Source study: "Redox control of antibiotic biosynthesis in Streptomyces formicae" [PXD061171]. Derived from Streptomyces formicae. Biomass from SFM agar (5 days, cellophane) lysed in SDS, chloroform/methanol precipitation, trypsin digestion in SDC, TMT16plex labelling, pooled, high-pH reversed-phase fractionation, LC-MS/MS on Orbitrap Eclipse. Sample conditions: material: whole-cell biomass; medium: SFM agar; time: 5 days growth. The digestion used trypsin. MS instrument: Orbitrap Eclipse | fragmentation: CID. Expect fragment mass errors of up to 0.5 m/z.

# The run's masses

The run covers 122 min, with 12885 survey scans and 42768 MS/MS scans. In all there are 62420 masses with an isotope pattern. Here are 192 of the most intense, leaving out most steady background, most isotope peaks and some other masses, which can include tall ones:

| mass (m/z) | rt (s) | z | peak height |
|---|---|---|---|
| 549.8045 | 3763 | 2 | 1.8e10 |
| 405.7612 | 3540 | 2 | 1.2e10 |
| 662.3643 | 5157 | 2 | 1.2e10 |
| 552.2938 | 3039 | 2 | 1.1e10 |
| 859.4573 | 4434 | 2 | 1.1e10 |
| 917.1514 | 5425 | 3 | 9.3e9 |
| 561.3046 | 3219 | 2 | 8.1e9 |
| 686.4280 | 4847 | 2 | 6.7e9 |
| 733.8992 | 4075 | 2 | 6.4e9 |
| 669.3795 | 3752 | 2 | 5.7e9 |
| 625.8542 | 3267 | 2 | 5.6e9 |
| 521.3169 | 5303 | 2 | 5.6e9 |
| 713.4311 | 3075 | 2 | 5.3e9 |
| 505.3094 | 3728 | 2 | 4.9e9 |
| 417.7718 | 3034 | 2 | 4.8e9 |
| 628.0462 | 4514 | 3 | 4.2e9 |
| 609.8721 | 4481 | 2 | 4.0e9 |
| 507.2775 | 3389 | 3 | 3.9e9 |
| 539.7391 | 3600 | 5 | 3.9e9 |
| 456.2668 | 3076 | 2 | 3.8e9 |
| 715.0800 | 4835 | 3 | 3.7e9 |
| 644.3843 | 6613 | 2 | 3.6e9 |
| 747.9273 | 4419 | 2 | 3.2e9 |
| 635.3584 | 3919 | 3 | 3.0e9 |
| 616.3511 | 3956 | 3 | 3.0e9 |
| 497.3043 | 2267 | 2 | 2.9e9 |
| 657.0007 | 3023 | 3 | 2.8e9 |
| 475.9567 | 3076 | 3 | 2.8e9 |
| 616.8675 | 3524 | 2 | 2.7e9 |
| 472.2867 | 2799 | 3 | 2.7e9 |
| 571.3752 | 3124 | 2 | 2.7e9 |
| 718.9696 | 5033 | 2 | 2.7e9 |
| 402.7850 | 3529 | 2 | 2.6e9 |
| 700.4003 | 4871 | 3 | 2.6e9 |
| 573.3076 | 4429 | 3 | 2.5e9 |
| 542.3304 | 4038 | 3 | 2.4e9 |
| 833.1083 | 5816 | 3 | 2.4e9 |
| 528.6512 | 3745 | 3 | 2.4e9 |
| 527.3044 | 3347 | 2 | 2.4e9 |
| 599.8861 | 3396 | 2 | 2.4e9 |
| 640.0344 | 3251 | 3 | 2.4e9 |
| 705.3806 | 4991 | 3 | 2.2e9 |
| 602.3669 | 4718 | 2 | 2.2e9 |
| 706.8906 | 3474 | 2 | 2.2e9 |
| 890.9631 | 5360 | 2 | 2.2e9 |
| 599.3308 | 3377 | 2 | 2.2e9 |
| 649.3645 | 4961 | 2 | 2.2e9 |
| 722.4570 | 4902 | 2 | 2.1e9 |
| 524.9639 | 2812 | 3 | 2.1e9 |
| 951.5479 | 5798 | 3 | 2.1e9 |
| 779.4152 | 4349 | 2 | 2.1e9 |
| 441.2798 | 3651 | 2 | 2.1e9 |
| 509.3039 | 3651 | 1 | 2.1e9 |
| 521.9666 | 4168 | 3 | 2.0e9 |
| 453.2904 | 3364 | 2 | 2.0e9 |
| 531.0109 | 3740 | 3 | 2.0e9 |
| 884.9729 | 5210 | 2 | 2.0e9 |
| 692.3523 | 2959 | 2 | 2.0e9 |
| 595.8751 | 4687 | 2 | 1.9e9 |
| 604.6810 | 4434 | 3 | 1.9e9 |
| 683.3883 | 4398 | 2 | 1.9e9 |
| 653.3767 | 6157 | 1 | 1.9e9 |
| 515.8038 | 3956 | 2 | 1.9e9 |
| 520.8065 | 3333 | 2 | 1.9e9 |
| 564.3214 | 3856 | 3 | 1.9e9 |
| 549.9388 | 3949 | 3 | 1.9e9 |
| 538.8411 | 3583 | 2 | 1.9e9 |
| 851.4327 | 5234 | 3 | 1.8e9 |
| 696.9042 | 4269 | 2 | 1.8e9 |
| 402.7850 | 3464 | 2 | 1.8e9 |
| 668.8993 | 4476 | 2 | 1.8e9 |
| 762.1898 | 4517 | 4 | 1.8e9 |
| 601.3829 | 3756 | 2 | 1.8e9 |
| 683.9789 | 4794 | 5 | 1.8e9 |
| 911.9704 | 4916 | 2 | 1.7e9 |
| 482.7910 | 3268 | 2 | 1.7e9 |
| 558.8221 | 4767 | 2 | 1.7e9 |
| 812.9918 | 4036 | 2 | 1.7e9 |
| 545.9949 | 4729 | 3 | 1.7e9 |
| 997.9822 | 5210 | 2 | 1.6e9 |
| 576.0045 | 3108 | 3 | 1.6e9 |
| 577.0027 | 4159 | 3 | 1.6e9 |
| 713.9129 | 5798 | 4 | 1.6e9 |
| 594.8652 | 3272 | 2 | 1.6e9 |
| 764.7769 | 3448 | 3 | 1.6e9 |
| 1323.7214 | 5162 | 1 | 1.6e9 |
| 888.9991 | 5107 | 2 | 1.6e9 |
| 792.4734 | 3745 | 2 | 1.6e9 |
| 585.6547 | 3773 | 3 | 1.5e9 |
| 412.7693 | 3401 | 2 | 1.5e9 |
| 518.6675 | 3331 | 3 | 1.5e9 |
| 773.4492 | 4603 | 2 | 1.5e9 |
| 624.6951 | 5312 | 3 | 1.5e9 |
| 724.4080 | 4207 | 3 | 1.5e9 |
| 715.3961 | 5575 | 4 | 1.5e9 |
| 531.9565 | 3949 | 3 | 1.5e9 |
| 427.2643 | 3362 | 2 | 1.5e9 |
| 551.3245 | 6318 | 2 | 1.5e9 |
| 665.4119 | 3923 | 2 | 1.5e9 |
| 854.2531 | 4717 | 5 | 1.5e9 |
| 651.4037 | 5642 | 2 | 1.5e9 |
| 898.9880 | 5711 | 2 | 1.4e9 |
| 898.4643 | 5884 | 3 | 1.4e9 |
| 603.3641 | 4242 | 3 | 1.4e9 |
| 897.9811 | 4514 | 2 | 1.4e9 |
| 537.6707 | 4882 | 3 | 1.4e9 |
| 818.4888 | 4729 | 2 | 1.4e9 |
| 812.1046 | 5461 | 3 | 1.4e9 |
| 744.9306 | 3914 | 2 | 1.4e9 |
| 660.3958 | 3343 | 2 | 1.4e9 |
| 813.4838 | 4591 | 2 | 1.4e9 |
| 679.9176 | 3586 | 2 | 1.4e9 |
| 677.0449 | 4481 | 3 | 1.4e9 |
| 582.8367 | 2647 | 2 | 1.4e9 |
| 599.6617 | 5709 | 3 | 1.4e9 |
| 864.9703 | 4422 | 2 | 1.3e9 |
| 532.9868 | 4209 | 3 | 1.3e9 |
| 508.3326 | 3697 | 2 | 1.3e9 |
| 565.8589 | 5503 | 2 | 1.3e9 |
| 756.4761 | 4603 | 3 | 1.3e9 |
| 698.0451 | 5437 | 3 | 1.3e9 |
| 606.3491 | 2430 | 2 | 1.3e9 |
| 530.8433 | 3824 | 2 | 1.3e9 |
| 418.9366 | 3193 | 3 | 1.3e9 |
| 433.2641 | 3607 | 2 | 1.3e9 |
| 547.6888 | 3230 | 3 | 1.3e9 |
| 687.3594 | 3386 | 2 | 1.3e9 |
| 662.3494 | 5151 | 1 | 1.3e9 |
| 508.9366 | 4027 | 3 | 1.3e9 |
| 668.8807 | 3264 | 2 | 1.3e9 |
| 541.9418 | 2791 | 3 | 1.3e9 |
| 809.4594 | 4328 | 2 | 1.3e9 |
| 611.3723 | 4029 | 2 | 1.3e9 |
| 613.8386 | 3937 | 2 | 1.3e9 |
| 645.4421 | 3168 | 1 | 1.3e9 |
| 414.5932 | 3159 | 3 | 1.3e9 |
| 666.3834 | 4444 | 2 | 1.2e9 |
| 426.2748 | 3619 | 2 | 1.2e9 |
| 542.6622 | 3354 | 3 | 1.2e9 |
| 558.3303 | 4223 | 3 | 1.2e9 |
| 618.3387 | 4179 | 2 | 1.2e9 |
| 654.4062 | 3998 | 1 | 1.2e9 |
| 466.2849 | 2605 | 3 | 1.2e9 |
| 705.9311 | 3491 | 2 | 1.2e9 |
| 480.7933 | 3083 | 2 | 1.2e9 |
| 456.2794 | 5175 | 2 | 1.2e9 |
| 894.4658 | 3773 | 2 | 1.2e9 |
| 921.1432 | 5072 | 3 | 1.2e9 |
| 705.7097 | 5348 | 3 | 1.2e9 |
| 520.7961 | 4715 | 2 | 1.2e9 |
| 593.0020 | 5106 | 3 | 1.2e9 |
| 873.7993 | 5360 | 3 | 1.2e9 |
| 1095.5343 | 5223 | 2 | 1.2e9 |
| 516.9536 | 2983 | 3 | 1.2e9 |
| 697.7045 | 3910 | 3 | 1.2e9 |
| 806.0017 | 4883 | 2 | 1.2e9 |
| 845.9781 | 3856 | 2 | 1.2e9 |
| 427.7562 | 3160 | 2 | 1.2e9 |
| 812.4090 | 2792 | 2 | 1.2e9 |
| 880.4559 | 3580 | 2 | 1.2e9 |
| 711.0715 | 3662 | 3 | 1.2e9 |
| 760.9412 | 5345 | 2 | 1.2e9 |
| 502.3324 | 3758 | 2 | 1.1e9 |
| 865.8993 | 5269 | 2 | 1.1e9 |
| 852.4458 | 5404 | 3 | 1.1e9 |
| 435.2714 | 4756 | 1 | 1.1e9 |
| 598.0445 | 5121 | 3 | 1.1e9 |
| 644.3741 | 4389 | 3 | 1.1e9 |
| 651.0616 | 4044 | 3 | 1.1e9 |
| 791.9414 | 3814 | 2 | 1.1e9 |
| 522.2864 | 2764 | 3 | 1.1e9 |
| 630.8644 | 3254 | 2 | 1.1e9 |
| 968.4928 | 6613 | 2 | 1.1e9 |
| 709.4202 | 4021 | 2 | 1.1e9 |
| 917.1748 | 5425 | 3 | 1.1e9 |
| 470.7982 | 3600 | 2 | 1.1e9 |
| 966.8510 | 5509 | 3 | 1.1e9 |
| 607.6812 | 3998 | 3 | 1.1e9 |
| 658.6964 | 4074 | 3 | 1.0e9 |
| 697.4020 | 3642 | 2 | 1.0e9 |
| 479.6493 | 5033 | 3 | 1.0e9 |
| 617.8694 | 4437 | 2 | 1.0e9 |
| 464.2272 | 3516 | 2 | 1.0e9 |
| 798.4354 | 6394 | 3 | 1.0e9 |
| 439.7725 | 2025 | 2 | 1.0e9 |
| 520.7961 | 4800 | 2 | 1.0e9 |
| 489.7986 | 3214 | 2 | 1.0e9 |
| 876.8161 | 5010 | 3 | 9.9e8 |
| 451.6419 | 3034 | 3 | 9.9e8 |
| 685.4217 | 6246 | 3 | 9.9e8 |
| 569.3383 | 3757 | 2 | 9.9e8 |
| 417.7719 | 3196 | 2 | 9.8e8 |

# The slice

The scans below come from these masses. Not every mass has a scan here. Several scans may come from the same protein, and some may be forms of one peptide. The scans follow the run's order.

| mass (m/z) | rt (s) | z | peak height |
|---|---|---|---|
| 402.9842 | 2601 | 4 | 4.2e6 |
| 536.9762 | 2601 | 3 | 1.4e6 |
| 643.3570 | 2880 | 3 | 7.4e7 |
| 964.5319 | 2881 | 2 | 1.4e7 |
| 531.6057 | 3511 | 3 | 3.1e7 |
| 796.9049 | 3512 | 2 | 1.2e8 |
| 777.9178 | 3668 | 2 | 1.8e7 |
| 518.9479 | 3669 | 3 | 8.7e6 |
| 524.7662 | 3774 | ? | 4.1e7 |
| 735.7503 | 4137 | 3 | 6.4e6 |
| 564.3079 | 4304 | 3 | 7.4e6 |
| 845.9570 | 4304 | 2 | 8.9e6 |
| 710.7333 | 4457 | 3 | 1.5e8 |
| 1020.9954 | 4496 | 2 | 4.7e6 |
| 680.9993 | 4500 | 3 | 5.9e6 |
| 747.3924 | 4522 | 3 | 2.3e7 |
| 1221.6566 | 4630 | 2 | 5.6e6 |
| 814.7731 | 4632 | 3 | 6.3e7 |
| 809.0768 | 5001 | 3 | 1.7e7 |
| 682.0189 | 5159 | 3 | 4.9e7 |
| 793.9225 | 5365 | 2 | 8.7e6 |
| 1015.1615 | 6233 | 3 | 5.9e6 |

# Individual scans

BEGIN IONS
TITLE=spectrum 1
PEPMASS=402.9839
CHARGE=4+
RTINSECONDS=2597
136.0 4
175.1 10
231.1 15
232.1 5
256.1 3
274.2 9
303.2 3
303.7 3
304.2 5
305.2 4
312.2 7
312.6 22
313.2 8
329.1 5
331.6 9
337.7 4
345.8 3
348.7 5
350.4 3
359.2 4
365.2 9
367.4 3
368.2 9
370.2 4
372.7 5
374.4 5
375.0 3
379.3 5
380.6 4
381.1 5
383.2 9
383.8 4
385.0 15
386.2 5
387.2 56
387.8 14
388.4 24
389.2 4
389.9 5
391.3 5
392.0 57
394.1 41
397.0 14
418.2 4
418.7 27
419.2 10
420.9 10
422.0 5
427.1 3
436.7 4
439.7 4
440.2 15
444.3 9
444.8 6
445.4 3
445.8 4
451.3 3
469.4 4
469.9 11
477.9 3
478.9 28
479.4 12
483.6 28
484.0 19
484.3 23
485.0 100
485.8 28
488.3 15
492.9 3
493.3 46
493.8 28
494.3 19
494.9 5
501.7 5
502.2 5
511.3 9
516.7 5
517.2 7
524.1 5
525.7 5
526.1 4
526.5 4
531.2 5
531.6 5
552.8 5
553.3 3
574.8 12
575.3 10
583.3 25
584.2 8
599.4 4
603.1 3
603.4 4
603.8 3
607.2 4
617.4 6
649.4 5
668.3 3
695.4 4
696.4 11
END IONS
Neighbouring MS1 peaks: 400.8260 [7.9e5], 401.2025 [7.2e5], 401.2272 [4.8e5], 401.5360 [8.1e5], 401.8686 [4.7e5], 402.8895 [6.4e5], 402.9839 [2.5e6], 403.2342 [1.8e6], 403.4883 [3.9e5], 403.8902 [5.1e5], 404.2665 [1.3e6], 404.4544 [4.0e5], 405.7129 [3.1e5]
Peak assignments:
- y(3), 387.2
- y(8)^2, 493.3
- b(4)^2, 418.7
- b(1)^2, 231.1
- y(4), 488.3
- y(9)^2, 574.8
- y(1), 175.1
- y(2), 274.2
- immonium Y, 136.0
Peptide call: [+304.2071]-RYPDRETLVR (99%)

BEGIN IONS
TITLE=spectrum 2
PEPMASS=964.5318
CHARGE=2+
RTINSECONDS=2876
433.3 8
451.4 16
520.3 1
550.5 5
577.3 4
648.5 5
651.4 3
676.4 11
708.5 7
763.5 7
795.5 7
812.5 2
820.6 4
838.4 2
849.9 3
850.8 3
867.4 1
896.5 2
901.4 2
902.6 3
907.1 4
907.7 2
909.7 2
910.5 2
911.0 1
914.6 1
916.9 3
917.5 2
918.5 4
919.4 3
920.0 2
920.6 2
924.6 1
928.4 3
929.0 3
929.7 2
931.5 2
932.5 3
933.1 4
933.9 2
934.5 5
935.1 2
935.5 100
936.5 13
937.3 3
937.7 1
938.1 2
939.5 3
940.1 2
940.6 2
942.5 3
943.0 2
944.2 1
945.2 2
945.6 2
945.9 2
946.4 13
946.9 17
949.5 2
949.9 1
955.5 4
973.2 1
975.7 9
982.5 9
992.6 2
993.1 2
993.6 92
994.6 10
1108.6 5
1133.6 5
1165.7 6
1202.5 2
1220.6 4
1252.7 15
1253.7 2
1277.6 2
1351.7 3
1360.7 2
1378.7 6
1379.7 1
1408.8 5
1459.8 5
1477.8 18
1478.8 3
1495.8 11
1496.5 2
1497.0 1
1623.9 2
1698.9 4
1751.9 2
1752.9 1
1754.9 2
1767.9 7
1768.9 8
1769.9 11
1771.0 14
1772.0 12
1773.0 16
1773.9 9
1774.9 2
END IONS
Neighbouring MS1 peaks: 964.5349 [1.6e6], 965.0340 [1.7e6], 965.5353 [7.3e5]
Peak assignments:
- b(7), 935.5
- y(7), 993.6
- b(13), 1477.8
- y(1), 451.4
- y(10), 1252.7
- b(7) 13C, 936.5
- b(4), 676.4
- y(13), 1495.8
- y(7) 13C, 994.6
- y(7)-H2O, 975.7
- b(1), 433.3
- y(4), 708.5
- y(5), 795.5
- b(5), 763.5
- y(9), 1165.7
- b(12), 1378.7
- b(13)-H2O, 1459.8
- y(12), 1408.8
- a(4), 648.5
- y(2), 550.5
- y(8), 1108.6
- b(9), 1133.6
- p-H2O^2, 955.5
- b(3), 577.3
- b(10), 1220.6
- b(6), 820.6
- b(7)-NH3, 918.5
- y(3), 651.4
- y(11), 1351.7
- b(7)-H2O, 917.5
- y(10) 13C, 1253.7
- y(6), 896.5
- b(10)-H2O, 1202.5
- b(11), 1277.6
- b(12) 13C, 1379.7
Peptide call: [+304.2071]-QSGVSGDPTSGTVK[+304.2071] (99%)

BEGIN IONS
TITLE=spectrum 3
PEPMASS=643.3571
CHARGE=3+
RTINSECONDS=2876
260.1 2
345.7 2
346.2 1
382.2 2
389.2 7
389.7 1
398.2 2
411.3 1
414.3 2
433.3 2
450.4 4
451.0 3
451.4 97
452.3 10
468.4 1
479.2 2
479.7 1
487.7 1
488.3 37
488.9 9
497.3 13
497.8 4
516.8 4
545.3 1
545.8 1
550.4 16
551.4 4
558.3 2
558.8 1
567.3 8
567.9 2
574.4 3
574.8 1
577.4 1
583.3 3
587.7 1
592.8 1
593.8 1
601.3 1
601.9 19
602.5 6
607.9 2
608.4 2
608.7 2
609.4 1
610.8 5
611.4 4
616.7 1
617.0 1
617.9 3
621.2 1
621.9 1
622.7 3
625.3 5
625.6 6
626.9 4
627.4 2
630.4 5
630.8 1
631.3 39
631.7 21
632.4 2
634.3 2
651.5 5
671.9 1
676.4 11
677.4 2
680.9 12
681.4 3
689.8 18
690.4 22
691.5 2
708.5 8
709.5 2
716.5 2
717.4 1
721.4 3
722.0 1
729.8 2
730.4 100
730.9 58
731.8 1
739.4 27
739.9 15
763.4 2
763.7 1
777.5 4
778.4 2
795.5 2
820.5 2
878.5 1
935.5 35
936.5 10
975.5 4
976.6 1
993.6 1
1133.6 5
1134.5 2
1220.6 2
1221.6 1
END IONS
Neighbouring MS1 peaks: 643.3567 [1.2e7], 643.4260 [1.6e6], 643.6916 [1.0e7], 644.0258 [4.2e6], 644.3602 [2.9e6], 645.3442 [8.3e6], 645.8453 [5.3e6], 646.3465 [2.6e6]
The same neutral mass as scan 2, at another charge and at about the same time. Recurring here: that scan's b(7), b(9), b(10), y(1), y(2), y(3), y(4) and y(5).
Peak assignments:
- b(13)-H2O^2, 730.4
- y(1), 451.4
- y(7)-H2O^2, 488.3
- b(7), 935.5
- b(13)^2 or y(13)-H2O^2, 739.4
- b(10)-H2O^2, 601.9
- b(12)^2, 689.8
- y(2), 550.4
- y(7)^2, 497.3
- b(12)-H2O^2, 680.9
- b(4) or y(11)^2, 676.4
- b(7) 13C, 936.5
- y(1) 13C, 452.3
- y(4), 708.5
- b(9)^2, 567.3
- b(9), 1133.6
- y(3), 651.5
- b(11)-H2O^2, 630.4
- b(10)^2, 610.8
- b(8)^2, 516.8
- y(5)-H2O, 777.5
- y(2) 13C, 551.4
- y(9)-H2O^2, 574.4
- y(10)-H2O^2, 617.9
- y(9)^2, 583.3
- b(5), 763.4
- y(5), 795.5
- b(9)-H2O^2, 558.3
- b(10), 1220.6
- y(4) 13C, 709.5
- b(9) 13C, 1134.5
- y(5)-H2O 13C, 778.4
- b(10) 13C, 1221.6
Peptide call: [+304.2071]-QSGVSGDPTSGTVK[+304.2071] (99%)

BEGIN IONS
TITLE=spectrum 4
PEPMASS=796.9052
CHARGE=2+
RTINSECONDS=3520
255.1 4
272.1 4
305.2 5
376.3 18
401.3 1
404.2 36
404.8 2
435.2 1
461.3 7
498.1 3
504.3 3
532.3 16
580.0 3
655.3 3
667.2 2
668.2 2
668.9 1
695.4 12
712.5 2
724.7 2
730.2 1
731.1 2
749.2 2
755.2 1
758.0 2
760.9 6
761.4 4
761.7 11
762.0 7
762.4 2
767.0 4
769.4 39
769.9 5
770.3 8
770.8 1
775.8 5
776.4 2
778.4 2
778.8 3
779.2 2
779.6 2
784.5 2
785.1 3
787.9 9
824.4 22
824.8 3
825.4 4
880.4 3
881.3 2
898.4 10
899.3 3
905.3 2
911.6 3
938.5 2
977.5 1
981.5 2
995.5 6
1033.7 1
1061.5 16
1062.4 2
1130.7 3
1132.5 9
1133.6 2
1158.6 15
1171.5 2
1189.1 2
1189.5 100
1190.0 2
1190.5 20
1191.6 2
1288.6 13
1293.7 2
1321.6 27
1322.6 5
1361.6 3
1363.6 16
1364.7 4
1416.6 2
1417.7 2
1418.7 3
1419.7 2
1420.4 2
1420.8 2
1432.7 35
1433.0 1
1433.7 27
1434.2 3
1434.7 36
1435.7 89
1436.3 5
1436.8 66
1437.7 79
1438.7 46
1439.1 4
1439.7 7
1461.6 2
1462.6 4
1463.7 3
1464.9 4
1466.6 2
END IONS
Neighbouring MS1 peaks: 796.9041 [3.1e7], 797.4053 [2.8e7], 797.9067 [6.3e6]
Peak assignments:
- y(11), 1189.5
- y(7), 769.4
- b(1), 404.2
- b(10), 1321.6
- b(5), 824.4
- a(1), 376.3
- b(3), 532.3
- y(9), 1061.5
- b(9), 1158.6
- b(4), 695.4
- y(8), 898.4
- p-H2O^2, 787.9
- y(10), 1132.5
- b(2), 461.3
- b(8), 995.5
- b(10) 13C, 1322.6
- y(2)-NH3, 255.1
- y(2), 272.1
- a(3), 504.3
- b(11), 1418.7
- y(8) 13C, 899.3
- y(5), 655.3
- y(8)-H2O, 880.4
- y(10) 13C, 1133.6
- b(7), 938.5
- b(11) 13C, 1419.7
- y(9) 13C, 1062.4
- y(3), 435.2
- b(8)-H2O, 977.5
Peptide call: [+304.2071]-VGAYEGGGYYPR (99%)

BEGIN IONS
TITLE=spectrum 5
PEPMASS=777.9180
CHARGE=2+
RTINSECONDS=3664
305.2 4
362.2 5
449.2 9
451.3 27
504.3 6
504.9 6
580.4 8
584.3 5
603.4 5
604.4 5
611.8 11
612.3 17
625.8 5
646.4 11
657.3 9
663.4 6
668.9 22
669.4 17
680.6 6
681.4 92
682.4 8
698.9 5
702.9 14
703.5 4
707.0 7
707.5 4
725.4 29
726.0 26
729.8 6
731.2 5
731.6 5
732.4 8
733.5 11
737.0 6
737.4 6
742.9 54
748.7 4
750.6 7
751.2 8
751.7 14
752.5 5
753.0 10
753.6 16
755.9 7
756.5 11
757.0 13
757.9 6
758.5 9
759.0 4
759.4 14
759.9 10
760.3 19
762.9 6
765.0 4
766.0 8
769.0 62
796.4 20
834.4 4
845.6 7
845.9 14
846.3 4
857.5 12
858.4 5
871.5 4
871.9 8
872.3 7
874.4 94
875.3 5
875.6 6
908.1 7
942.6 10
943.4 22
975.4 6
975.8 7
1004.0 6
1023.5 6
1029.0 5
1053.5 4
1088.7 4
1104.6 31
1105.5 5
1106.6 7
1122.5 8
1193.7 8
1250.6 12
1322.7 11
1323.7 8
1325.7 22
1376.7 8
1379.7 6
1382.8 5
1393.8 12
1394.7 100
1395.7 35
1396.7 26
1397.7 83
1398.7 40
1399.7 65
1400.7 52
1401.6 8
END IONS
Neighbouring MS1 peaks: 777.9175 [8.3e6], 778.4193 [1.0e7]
Peak assignments:
- b(5), 874.4
- y(3), 681.4
- p-H2O^2, 769.0
- b(7), 1104.6
- y(1), 451.3
- y(5), 943.4
- y(4), 796.4
- b(3), 612.3
- b(4), 759.4
- b(2), 449.2
- y(2), 580.4
- y(7), 1193.7
- y(3) 13C, 682.4
- y(6), 1106.6
- b(6), 975.4
- y(3)-H2O, 663.4
- a(3), 584.3
- b(7) 13C, 1105.5
- b(5) 13C, 875.3
- b(1), 362.2
Peptide call: [+304.2071]-GSYFDTEK[+304.2071] (99%)

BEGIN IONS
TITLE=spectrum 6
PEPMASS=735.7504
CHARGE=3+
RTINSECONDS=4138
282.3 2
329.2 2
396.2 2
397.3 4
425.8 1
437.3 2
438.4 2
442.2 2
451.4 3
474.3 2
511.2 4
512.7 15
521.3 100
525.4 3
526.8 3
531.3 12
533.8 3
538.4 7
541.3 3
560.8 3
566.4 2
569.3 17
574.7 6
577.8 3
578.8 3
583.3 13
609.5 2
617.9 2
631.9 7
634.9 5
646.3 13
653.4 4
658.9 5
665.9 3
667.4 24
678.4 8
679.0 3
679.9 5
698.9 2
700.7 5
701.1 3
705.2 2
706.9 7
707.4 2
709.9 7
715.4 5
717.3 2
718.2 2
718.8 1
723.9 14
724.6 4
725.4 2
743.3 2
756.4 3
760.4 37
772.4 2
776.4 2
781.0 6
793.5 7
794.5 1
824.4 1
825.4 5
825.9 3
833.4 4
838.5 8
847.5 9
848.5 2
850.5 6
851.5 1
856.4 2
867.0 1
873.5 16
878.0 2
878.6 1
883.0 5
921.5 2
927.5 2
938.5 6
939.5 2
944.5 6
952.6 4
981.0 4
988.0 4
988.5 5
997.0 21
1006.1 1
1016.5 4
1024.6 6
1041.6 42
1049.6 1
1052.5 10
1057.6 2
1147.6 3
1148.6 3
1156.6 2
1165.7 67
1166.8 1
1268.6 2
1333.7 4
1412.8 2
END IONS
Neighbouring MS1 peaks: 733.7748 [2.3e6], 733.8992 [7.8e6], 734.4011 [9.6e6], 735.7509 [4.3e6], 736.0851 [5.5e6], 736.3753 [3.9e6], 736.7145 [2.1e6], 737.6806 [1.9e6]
Peak assignments:
- y(2)-NH3, 521.3
- b(6), 847.5
- y(2), 538.4
- b(12)^2, 706.9
- y(5), 793.5
- b(7), 944.5
- y(6), 850.5
- y(11)^2, 679.9
- y(6)-NH3, 833.4
- y(1), 451.4
- b(9)^2, 578.8
- y(8)^2, 525.4
- y(3), 609.5
- b(12), 1412.8
- b(6) 13C, 848.5
- y(5) 13C, 794.5
- y(6) 13C, 851.5
Peptide call: [+304.2071]-GDGDVVPIVQAGPSASK[+304.2071] (99%)

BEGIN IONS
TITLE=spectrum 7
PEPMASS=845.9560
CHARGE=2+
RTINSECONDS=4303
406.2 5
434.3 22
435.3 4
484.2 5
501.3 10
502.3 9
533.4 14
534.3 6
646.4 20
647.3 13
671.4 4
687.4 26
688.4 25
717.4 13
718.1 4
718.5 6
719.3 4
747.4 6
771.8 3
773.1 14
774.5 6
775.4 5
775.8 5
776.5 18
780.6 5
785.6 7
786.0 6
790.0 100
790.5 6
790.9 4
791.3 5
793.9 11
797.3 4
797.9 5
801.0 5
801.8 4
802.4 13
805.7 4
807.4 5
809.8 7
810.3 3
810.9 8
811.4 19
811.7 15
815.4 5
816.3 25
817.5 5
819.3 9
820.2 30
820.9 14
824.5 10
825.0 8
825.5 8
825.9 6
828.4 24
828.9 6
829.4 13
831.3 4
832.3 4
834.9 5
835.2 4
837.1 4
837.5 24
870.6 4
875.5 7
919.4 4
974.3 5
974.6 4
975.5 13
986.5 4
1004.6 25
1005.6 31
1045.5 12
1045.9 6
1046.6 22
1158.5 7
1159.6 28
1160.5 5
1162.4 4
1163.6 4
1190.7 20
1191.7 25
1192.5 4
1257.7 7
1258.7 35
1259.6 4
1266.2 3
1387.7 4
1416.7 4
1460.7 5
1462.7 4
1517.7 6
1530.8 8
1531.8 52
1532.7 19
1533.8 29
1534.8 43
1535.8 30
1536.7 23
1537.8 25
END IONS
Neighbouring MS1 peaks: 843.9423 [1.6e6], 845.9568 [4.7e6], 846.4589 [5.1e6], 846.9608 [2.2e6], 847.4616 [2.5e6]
Peak assignments:
- y(6), 687.4
- b(7), 1004.6
- y(7), 816.3
- b(1), 434.3
- b(8), 1190.7
- b(3), 646.4
- b(2), 533.4
- b(4), 717.4
- y(10), 1045.5
- y(5), 501.3
- b(6), 875.5
- y(12), 1257.7
- b(2) 13C, 534.3
- b(5), 774.5
- y(5)-NH3, 484.2
- y(7) 13C, 817.5
- b(7)-H2O, 986.5
- y(9), 974.6
- b(1) 13C, 435.3
- p-H2O^2, 837.1
Peptide call: [+304.2071]-EVLAGTEWPGATR (99%)

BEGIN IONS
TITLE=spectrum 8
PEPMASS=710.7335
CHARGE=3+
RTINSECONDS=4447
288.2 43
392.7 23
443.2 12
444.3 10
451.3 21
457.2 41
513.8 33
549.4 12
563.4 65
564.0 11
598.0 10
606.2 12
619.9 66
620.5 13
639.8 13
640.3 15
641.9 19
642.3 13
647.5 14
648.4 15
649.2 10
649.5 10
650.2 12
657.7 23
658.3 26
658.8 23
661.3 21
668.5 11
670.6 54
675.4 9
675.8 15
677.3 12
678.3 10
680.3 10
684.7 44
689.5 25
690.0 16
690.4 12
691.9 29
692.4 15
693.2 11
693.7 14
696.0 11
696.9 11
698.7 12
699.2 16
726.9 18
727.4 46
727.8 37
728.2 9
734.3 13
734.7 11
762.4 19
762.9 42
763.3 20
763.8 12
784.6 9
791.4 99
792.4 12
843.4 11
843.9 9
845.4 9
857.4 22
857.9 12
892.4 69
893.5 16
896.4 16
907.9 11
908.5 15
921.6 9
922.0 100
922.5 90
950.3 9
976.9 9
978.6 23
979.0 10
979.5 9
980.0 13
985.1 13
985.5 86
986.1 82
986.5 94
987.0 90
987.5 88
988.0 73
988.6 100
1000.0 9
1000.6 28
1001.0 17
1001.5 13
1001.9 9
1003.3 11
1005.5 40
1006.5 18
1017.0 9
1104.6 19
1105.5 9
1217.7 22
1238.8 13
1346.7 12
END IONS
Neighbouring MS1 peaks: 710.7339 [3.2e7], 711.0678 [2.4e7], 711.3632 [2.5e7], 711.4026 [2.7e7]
Peak assignments:
- b(14)^2, 922.0
- y(7), 791.4
- y(8), 892.4
- b(8)^2, 619.9
- b(7)^2, 563.4
- b(9)^2, 670.6
- b(11)^2, 727.4
- y(2), 288.2
- b(5)^2, 457.2
- y(9), 1005.5
- b(6)^2, 513.8
- b(4)^2, 392.7
- b(15)^2, 978.6
- y(11), 1217.7
- b(13)^2, 857.4
- y(10), 1104.6
- y(9) 13C, 1006.5
- b(5)-NH3, 896.4
- y(8) 13C, 893.5
- b(10)^2, 699.2
- y(6), 734.3
- b(8), 1238.8
- y(7) 13C, 792.4
- y(12), 1346.7
- y(5), 677.3
- b(4), 784.6
- y(10) 13C, 1105.5
Peptide call: [+304.2071]-RPPEEIVLTGGPYELR (99%)

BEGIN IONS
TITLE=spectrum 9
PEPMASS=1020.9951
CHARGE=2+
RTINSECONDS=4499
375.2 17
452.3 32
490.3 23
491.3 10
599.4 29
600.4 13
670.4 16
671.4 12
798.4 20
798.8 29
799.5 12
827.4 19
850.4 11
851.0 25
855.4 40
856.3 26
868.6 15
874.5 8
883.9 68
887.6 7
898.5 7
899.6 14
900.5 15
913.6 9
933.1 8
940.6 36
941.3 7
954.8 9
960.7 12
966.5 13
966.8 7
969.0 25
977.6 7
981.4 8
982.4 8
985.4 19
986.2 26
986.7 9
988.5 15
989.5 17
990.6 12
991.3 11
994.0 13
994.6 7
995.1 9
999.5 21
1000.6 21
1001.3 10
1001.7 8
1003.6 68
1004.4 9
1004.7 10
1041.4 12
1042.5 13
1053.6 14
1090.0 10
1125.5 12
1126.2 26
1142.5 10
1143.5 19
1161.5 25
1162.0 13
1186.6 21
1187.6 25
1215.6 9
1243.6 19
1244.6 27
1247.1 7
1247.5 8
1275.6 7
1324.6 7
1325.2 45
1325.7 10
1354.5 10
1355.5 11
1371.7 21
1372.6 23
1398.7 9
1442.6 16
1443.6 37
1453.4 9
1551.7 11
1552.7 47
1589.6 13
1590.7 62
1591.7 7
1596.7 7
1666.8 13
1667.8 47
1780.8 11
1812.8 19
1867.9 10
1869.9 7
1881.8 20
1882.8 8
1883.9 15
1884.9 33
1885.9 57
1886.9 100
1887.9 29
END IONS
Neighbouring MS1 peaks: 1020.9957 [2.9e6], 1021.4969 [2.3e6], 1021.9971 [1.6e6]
Peak assignments:
- y(7), 855.4
- b(1), 452.3
- b(2), 599.4
- y(7) 13C, 856.3
- y(4), 490.3
- b(6), 1000.6
- b(8), 1186.6
- y(12), 1371.7
- b(4), 798.4
- y(11), 1243.6
- y(3), 375.2
- b(3), 670.4
- y(13), 1442.6
- b(5), 899.6
- b(2) 13C, 600.4
- y(8)-H2O, 966.5
- y(14), 1589.6
- b(12), 1666.8
- y(10)-NH3, 1125.5
- y(9), 1041.4
- b(11), 1551.7
- y(4) 13C, 491.3
- y(10), 1142.5
- y(12)-NH3, 1354.5
- b(6)-H2O, 982.4
Peptide call: [+304.2071]-FFAQTTGESYDDISR (99%)

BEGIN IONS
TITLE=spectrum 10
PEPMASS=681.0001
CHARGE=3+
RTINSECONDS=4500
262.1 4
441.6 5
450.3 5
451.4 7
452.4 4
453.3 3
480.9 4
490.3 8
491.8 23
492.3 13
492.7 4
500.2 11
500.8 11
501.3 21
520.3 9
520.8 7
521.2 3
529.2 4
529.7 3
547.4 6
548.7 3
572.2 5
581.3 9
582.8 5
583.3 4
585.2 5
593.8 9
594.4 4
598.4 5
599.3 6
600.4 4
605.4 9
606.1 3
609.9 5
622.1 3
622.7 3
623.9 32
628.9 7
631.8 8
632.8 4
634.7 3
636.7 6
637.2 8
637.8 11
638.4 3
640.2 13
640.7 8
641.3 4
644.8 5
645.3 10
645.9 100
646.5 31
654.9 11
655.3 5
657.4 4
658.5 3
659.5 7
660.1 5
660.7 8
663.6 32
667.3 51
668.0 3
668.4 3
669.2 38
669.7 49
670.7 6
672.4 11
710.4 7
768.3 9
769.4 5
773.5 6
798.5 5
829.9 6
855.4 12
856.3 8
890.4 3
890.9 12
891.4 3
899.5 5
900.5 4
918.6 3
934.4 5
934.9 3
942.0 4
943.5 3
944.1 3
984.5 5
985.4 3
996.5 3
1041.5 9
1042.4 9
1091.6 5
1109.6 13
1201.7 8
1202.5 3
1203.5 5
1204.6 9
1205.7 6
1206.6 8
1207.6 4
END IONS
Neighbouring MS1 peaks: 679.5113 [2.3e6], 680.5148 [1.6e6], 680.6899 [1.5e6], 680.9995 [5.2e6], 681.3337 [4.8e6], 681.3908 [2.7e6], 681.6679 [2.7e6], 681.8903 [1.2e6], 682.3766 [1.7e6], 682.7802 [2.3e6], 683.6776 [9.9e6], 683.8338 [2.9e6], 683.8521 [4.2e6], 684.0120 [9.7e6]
The same neutral mass as scan 9, in a different charge state and at about the same time. The peaks in common include scan 9's b(2), b(4), b(5), y(4), y(7) and y(9).
Peak assignments:
- y(7), 855.4
- b(13)^2, 890.9
- b(9)^2, 637.8
- y(9), 1041.5
- y(6), 768.3
- b(2)-H2O, 581.3
- y(5), 605.4
- b(7)-H2O^2, 520.3
- b(8)^2, 593.8
- y(7) 13C, 856.3
- y(4), 490.3
- b(2), 599.3
- b(4), 798.5
- b(5), 899.5
- y(6) 13C, 769.4
- y(8), 984.5
- b(5) 13C, 900.5
- y(2), 262.1
- y(8) 13C, 985.4
Peptide call: [+304.2071]-FFAQTTGESYDDISR (90%)

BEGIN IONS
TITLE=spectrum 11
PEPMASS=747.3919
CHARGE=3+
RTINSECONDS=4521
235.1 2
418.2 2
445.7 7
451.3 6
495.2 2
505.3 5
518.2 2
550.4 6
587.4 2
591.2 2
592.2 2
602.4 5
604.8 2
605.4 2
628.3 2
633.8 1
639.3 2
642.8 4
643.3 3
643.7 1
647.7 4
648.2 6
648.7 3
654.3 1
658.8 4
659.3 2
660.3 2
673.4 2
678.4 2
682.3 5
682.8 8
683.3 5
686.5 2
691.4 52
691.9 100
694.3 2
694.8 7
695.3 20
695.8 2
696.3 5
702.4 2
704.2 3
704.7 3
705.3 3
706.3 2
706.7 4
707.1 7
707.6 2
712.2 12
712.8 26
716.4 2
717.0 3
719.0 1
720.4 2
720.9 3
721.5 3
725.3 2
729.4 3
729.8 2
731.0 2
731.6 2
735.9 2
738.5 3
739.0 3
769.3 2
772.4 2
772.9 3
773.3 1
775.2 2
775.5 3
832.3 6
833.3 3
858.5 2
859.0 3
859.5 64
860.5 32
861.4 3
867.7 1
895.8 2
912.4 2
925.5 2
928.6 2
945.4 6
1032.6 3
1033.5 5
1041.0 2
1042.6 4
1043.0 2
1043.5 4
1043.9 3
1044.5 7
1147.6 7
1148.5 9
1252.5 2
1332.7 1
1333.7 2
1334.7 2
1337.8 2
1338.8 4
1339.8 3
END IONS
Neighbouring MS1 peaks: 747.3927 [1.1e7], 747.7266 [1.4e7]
Peak assignments:
- b(6), 859.5
- y(11)^2, 691.4
- b(6) 13C, 860.5
- y(9), 1147.6
- y(6), 832.3
- b(2), 505.3
- b(3), 602.4
- b(16)^2, 1033.5
- y(10)^2, 642.8
- y(8), 1032.6
- y(6) 13C, 833.3
- b(9)^2, 604.8
Peptide call: [+304.2071]-SLPAADPHDSLQWTLER (99%)

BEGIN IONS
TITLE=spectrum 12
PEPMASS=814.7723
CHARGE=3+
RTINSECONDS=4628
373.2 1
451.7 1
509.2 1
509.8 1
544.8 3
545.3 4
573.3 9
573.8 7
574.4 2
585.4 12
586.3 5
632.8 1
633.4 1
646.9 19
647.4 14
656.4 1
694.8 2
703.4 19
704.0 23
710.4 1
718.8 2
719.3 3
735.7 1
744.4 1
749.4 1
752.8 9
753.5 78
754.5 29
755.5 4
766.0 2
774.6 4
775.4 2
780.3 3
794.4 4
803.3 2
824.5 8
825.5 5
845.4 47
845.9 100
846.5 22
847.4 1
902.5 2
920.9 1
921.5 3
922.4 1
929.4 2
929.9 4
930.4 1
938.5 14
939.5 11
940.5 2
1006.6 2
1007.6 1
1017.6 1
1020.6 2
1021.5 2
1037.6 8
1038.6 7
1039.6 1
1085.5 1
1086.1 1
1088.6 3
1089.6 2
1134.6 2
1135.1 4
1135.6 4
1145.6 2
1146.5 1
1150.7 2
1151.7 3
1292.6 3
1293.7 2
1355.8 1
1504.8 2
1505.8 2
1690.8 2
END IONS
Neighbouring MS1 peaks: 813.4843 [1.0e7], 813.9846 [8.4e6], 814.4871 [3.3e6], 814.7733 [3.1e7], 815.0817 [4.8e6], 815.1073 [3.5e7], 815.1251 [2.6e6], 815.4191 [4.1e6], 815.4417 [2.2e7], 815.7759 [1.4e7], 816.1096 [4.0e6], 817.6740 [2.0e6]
Peak assignments:
- b(14)^2, 845.9
- y(7), 753.5
- y(7) 13C, 754.5
- b(10)^2, 646.9
- b(4), 703.4
- y(9), 938.5
- y(5), 585.4
- b(9)^2, 573.3
- b(12)^2, 752.8
- y(8), 824.5
- y(10), 1037.6
- y(5) 13C, 586.3
- b(5), 774.6
- b(8), 1088.6
- y(9)-NH3, 921.5
- b(10), 1292.6
- b(16)^2, 929.4
- y(10)-NH3, 1020.6
- b(10) 13C, 1293.7
- y(11), 1150.7
- b(12), 1504.8
- b(5) 13C, 775.4
- b(8) 13C, 1089.6
- y(9)-NH3 13C, 922.4
Peptide call: [+304.2071]-AQQAAQDAGFLVNAPAPDVVR (99%)

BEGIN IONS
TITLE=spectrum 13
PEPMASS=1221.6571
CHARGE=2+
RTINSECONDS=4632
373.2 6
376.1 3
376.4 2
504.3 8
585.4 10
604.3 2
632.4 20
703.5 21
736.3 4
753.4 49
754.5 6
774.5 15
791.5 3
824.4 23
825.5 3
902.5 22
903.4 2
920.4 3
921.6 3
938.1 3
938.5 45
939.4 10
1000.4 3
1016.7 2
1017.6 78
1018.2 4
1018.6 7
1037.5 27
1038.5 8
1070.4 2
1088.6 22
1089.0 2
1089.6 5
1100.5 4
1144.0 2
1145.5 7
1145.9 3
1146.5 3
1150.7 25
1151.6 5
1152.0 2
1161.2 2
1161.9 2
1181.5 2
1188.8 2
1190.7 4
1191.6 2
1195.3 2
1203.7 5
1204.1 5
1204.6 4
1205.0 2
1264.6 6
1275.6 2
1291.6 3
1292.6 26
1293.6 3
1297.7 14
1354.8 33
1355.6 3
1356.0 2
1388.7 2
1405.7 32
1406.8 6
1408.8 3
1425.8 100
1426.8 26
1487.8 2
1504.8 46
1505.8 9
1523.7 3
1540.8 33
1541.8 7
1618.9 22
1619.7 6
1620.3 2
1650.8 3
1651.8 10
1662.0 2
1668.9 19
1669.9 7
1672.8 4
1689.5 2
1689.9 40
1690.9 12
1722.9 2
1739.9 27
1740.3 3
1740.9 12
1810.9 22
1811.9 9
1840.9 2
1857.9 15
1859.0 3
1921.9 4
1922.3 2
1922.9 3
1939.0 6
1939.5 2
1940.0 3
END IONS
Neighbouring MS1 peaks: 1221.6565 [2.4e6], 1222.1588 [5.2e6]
Same neutral mass as scan 12, at another charge and at about the same time. The peaks in common include scan 12's b(10), b(12), y(5), y(7), y(8), y(9), y(10) and y(11).
Peak assignments:
- y(14), 1425.8
- b(7), 1017.6
- y(7), 753.4
- b(12), 1504.8
- y(9), 938.5
- b(14), 1689.9
- y(15), 1540.8
- y(13), 1354.8
- b(11), 1405.7
- y(17), 1739.9
- y(10), 1037.5
- b(10), 1292.6
- y(14) 13C, 1426.8
- y(11), 1150.7
- y(8), 824.4
- b(13), 1618.9
- y(18), 1810.9
- b(6), 902.5
- b(8), 1088.6
- b(4), 703.5
- b(3), 632.4
- y(16), 1668.9
- b(16), 1857.9
- b(5), 774.5
- y(12), 1297.7
- b(14) 13C, 1690.9
- y(16)-NH3, 1651.8
- y(5), 585.4
- y(9) 13C, 939.4
- b(12) 13C, 1505.8
- y(18) 13C, 1811.9
- y(10) 13C, 1038.5
- b(2), 504.3
- b(9), 1145.5
- y(16) 13C, 1669.9
- y(15) 13C, 1541.8
- y(7) 13C, 754.5
- b(13) 13C, 1619.7
- y(3), 373.2
- b(11) 13C, 1406.8
- y(19), 1939.0
- y(11) 13C, 1151.6
- b(14)-NH3, 1672.8
- y(19)-NH3, 1921.9
- y(7)-NH3, 736.3
- b(10) 13C, 1293.6
- y(8) 13C, 825.5
- y(14)-NH3, 1408.8
- y(13) 13C, 1355.6
- b(1), 376.1
- y(9)-H2O, 920.4
- y(15)-NH3, 1523.7
- b(16) 13C, 1859.0
- y(16)-H2O, 1650.8
- b(7)-NH3, 1000.4
- b(6) 13C, 903.4
- a(14), 1662.0
- a(3), 604.3
- b(10)-NH3, 1275.6
- b(12)-NH3, 1487.8
- y(17)-NH3, 1722.9
Peptide call: [+304.2071]-AQQAAQDAGFLVNAPAPDVVR (99%)

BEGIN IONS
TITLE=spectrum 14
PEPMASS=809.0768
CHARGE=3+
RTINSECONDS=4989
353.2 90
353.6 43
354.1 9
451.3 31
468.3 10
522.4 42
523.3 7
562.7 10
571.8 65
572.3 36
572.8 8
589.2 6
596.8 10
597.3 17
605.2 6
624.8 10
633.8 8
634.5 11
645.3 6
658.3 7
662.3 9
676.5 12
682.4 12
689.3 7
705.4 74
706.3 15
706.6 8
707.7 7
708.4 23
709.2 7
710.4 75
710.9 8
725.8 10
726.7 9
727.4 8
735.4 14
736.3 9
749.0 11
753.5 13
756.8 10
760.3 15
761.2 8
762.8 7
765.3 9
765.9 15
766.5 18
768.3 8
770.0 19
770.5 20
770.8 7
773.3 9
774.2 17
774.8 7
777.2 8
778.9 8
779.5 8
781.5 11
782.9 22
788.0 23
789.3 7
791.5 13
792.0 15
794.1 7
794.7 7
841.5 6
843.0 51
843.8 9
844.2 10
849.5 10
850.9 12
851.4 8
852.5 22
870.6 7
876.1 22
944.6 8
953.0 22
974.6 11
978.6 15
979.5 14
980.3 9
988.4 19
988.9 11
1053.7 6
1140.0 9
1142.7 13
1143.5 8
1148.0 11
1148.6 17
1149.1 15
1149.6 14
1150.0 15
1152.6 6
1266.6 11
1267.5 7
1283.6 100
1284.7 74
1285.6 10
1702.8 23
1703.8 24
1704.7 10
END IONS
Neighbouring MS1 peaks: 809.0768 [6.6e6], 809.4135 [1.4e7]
Peak assignments: no ion series assigned
Peptide call: none found

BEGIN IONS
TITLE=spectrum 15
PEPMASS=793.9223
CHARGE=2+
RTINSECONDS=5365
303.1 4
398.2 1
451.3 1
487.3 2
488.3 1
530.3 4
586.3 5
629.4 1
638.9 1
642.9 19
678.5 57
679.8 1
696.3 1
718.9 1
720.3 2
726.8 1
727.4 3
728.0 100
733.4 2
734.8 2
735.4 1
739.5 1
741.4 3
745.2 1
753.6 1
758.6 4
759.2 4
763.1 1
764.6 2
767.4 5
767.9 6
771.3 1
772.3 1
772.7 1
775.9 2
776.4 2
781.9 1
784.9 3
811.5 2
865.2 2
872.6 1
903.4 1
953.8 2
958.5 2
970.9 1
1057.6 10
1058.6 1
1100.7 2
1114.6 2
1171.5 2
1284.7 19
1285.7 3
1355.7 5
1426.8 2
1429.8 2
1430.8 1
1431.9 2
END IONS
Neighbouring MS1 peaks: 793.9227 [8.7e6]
Peak assignments:
- b(3)-H2O, 678.5
- b(9), 1284.7
- b(9)^2, 642.9
- b(6), 1057.6
- b(10), 1355.7
- y(3), 303.1
- y(6), 530.3
- b(9) 13C, 1285.7
- p-H2O^2, 784.9
- y(8), 776.4
- b(8), 1171.5
- b(7), 1114.6
- b(6) 13C, 1058.6
Peptide call: [+304.2071]-EYVDFVGGIAVN (99%)

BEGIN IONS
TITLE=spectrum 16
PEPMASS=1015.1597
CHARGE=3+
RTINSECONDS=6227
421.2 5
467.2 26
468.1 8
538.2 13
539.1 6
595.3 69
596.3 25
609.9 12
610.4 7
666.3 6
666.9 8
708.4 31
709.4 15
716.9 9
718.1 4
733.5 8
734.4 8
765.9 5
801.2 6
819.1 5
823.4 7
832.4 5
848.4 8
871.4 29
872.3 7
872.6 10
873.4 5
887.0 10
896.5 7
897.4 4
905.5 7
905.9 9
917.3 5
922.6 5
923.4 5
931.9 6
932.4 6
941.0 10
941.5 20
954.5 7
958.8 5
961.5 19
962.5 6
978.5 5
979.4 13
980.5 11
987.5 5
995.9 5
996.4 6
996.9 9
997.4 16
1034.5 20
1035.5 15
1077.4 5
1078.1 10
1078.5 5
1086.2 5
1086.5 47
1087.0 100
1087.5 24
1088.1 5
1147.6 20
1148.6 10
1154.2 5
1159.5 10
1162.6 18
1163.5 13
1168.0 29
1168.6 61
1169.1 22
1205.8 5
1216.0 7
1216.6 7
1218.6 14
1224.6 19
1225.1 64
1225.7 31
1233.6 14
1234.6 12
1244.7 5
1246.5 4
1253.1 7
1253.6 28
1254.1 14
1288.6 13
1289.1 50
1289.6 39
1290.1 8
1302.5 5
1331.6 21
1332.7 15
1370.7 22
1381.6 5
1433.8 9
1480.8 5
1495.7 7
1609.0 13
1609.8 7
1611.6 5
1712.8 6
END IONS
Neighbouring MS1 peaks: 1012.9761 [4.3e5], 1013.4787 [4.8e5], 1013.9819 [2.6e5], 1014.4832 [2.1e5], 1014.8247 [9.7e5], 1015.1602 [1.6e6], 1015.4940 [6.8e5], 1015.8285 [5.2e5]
Peak assignments: no ion series assigned
Peptide call: unidentified

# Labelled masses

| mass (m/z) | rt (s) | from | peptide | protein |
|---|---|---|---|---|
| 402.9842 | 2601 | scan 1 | [+304.2071]-RYPDRETLVR | Transcriptional regulator, TetR family (A0A291QKY8) |
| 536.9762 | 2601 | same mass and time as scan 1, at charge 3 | [+304.2071]-RYPDRETLVR | Transcriptional regulator, TetR family (A0A291QKY8) |
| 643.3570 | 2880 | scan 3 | [+304.2071]-QSGVSGDPTSGTVK[+304.2071] | Secreted protein (A0A291QN11) |
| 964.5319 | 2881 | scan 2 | [+304.2071]-QSGVSGDPTSGTVK[+304.2071] | Secreted protein (A0A291QN11) |
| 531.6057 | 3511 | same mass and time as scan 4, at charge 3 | [+304.2071]-VGAYEGGGYYPR | Secreted protein (A0A291QN11) |
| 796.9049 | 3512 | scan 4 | [+304.2071]-VGAYEGGGYYPR | Secreted protein (A0A291QN11) |
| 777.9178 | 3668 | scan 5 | [+304.2071]-GSYFDTEK[+304.2071] | DUF3068 domain-containing protein (A0A291Q7P8) |
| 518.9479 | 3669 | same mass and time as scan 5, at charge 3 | [+304.2071]-GSYFDTEK[+304.2071] | DUF3068 domain-containing protein (A0A291Q7P8) |
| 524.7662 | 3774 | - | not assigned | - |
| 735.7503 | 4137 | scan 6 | [+304.2071]-GDGDVVPIVQAGPSASK[+304.2071] | Secreted protein (A0A291QN11) |
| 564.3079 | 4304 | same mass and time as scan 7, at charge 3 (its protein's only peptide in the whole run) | [+304.2071]-EVLAGTEWPGATR | SIS domain-containing protein (A0A291Q6C4) (rests on one peptide) |
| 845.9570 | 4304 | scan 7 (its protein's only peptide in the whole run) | [+304.2071]-EVLAGTEWPGATR | SIS domain-containing protein (A0A291Q6C4) (rests on one peptide) |
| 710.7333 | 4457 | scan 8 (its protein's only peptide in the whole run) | [+304.2071]-RPPEEIVLTGGPYELR | Radical SAM protein (A0A291QLJ1) (rests on one peptide) |
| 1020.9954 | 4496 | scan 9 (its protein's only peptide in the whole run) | [+304.2071]-FFAQTTGESYDDISR | Transcriptional regulator, TetR family (A0A291QMC2) (rests on one peptide) |
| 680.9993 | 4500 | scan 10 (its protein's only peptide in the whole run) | [+304.2071]-FFAQTTGESYDDISR | Transcriptional regulator, TetR family (A0A291QMC2) (rests on one peptide) |
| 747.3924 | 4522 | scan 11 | [+304.2071]-SLPAADPHDSLQWTLER | DUF3068 domain-containing protein (A0A291Q7P8) |
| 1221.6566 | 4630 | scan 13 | [+304.2071]-AQQAAQDAGFLVNAPAPDVVR | argD |
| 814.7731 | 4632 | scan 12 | [+304.2071]-AQQAAQDAGFLVNAPAPDVVR | argD |
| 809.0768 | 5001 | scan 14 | not assigned | - |
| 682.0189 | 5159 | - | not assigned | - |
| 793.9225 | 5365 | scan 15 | [+304.2071]-EYVDFVGGIAVN | argD |
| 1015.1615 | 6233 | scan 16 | not assigned | - |

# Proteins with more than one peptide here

- Scans 2, 3, 4 and 6: 3 peptides of Secreted protein (KY5_7878, A0A291QN11). These scans cover residues 89-105, 158-171 and 310-321 of its 448 residues.
- Scans 5 and 11: 2 peptides of DUF3068 domain-containing protein (KY5_2489, A0A291Q7P8). These scans cover residues 51-58 and 99-115 of its 344 residues.
- Scans 12, 13 and 15: 2 peptides of Acetylornithine aminotransferase (argD, A0A291Q3S8). These scans cover residues 40-51 and 344-364 of its 397 residues.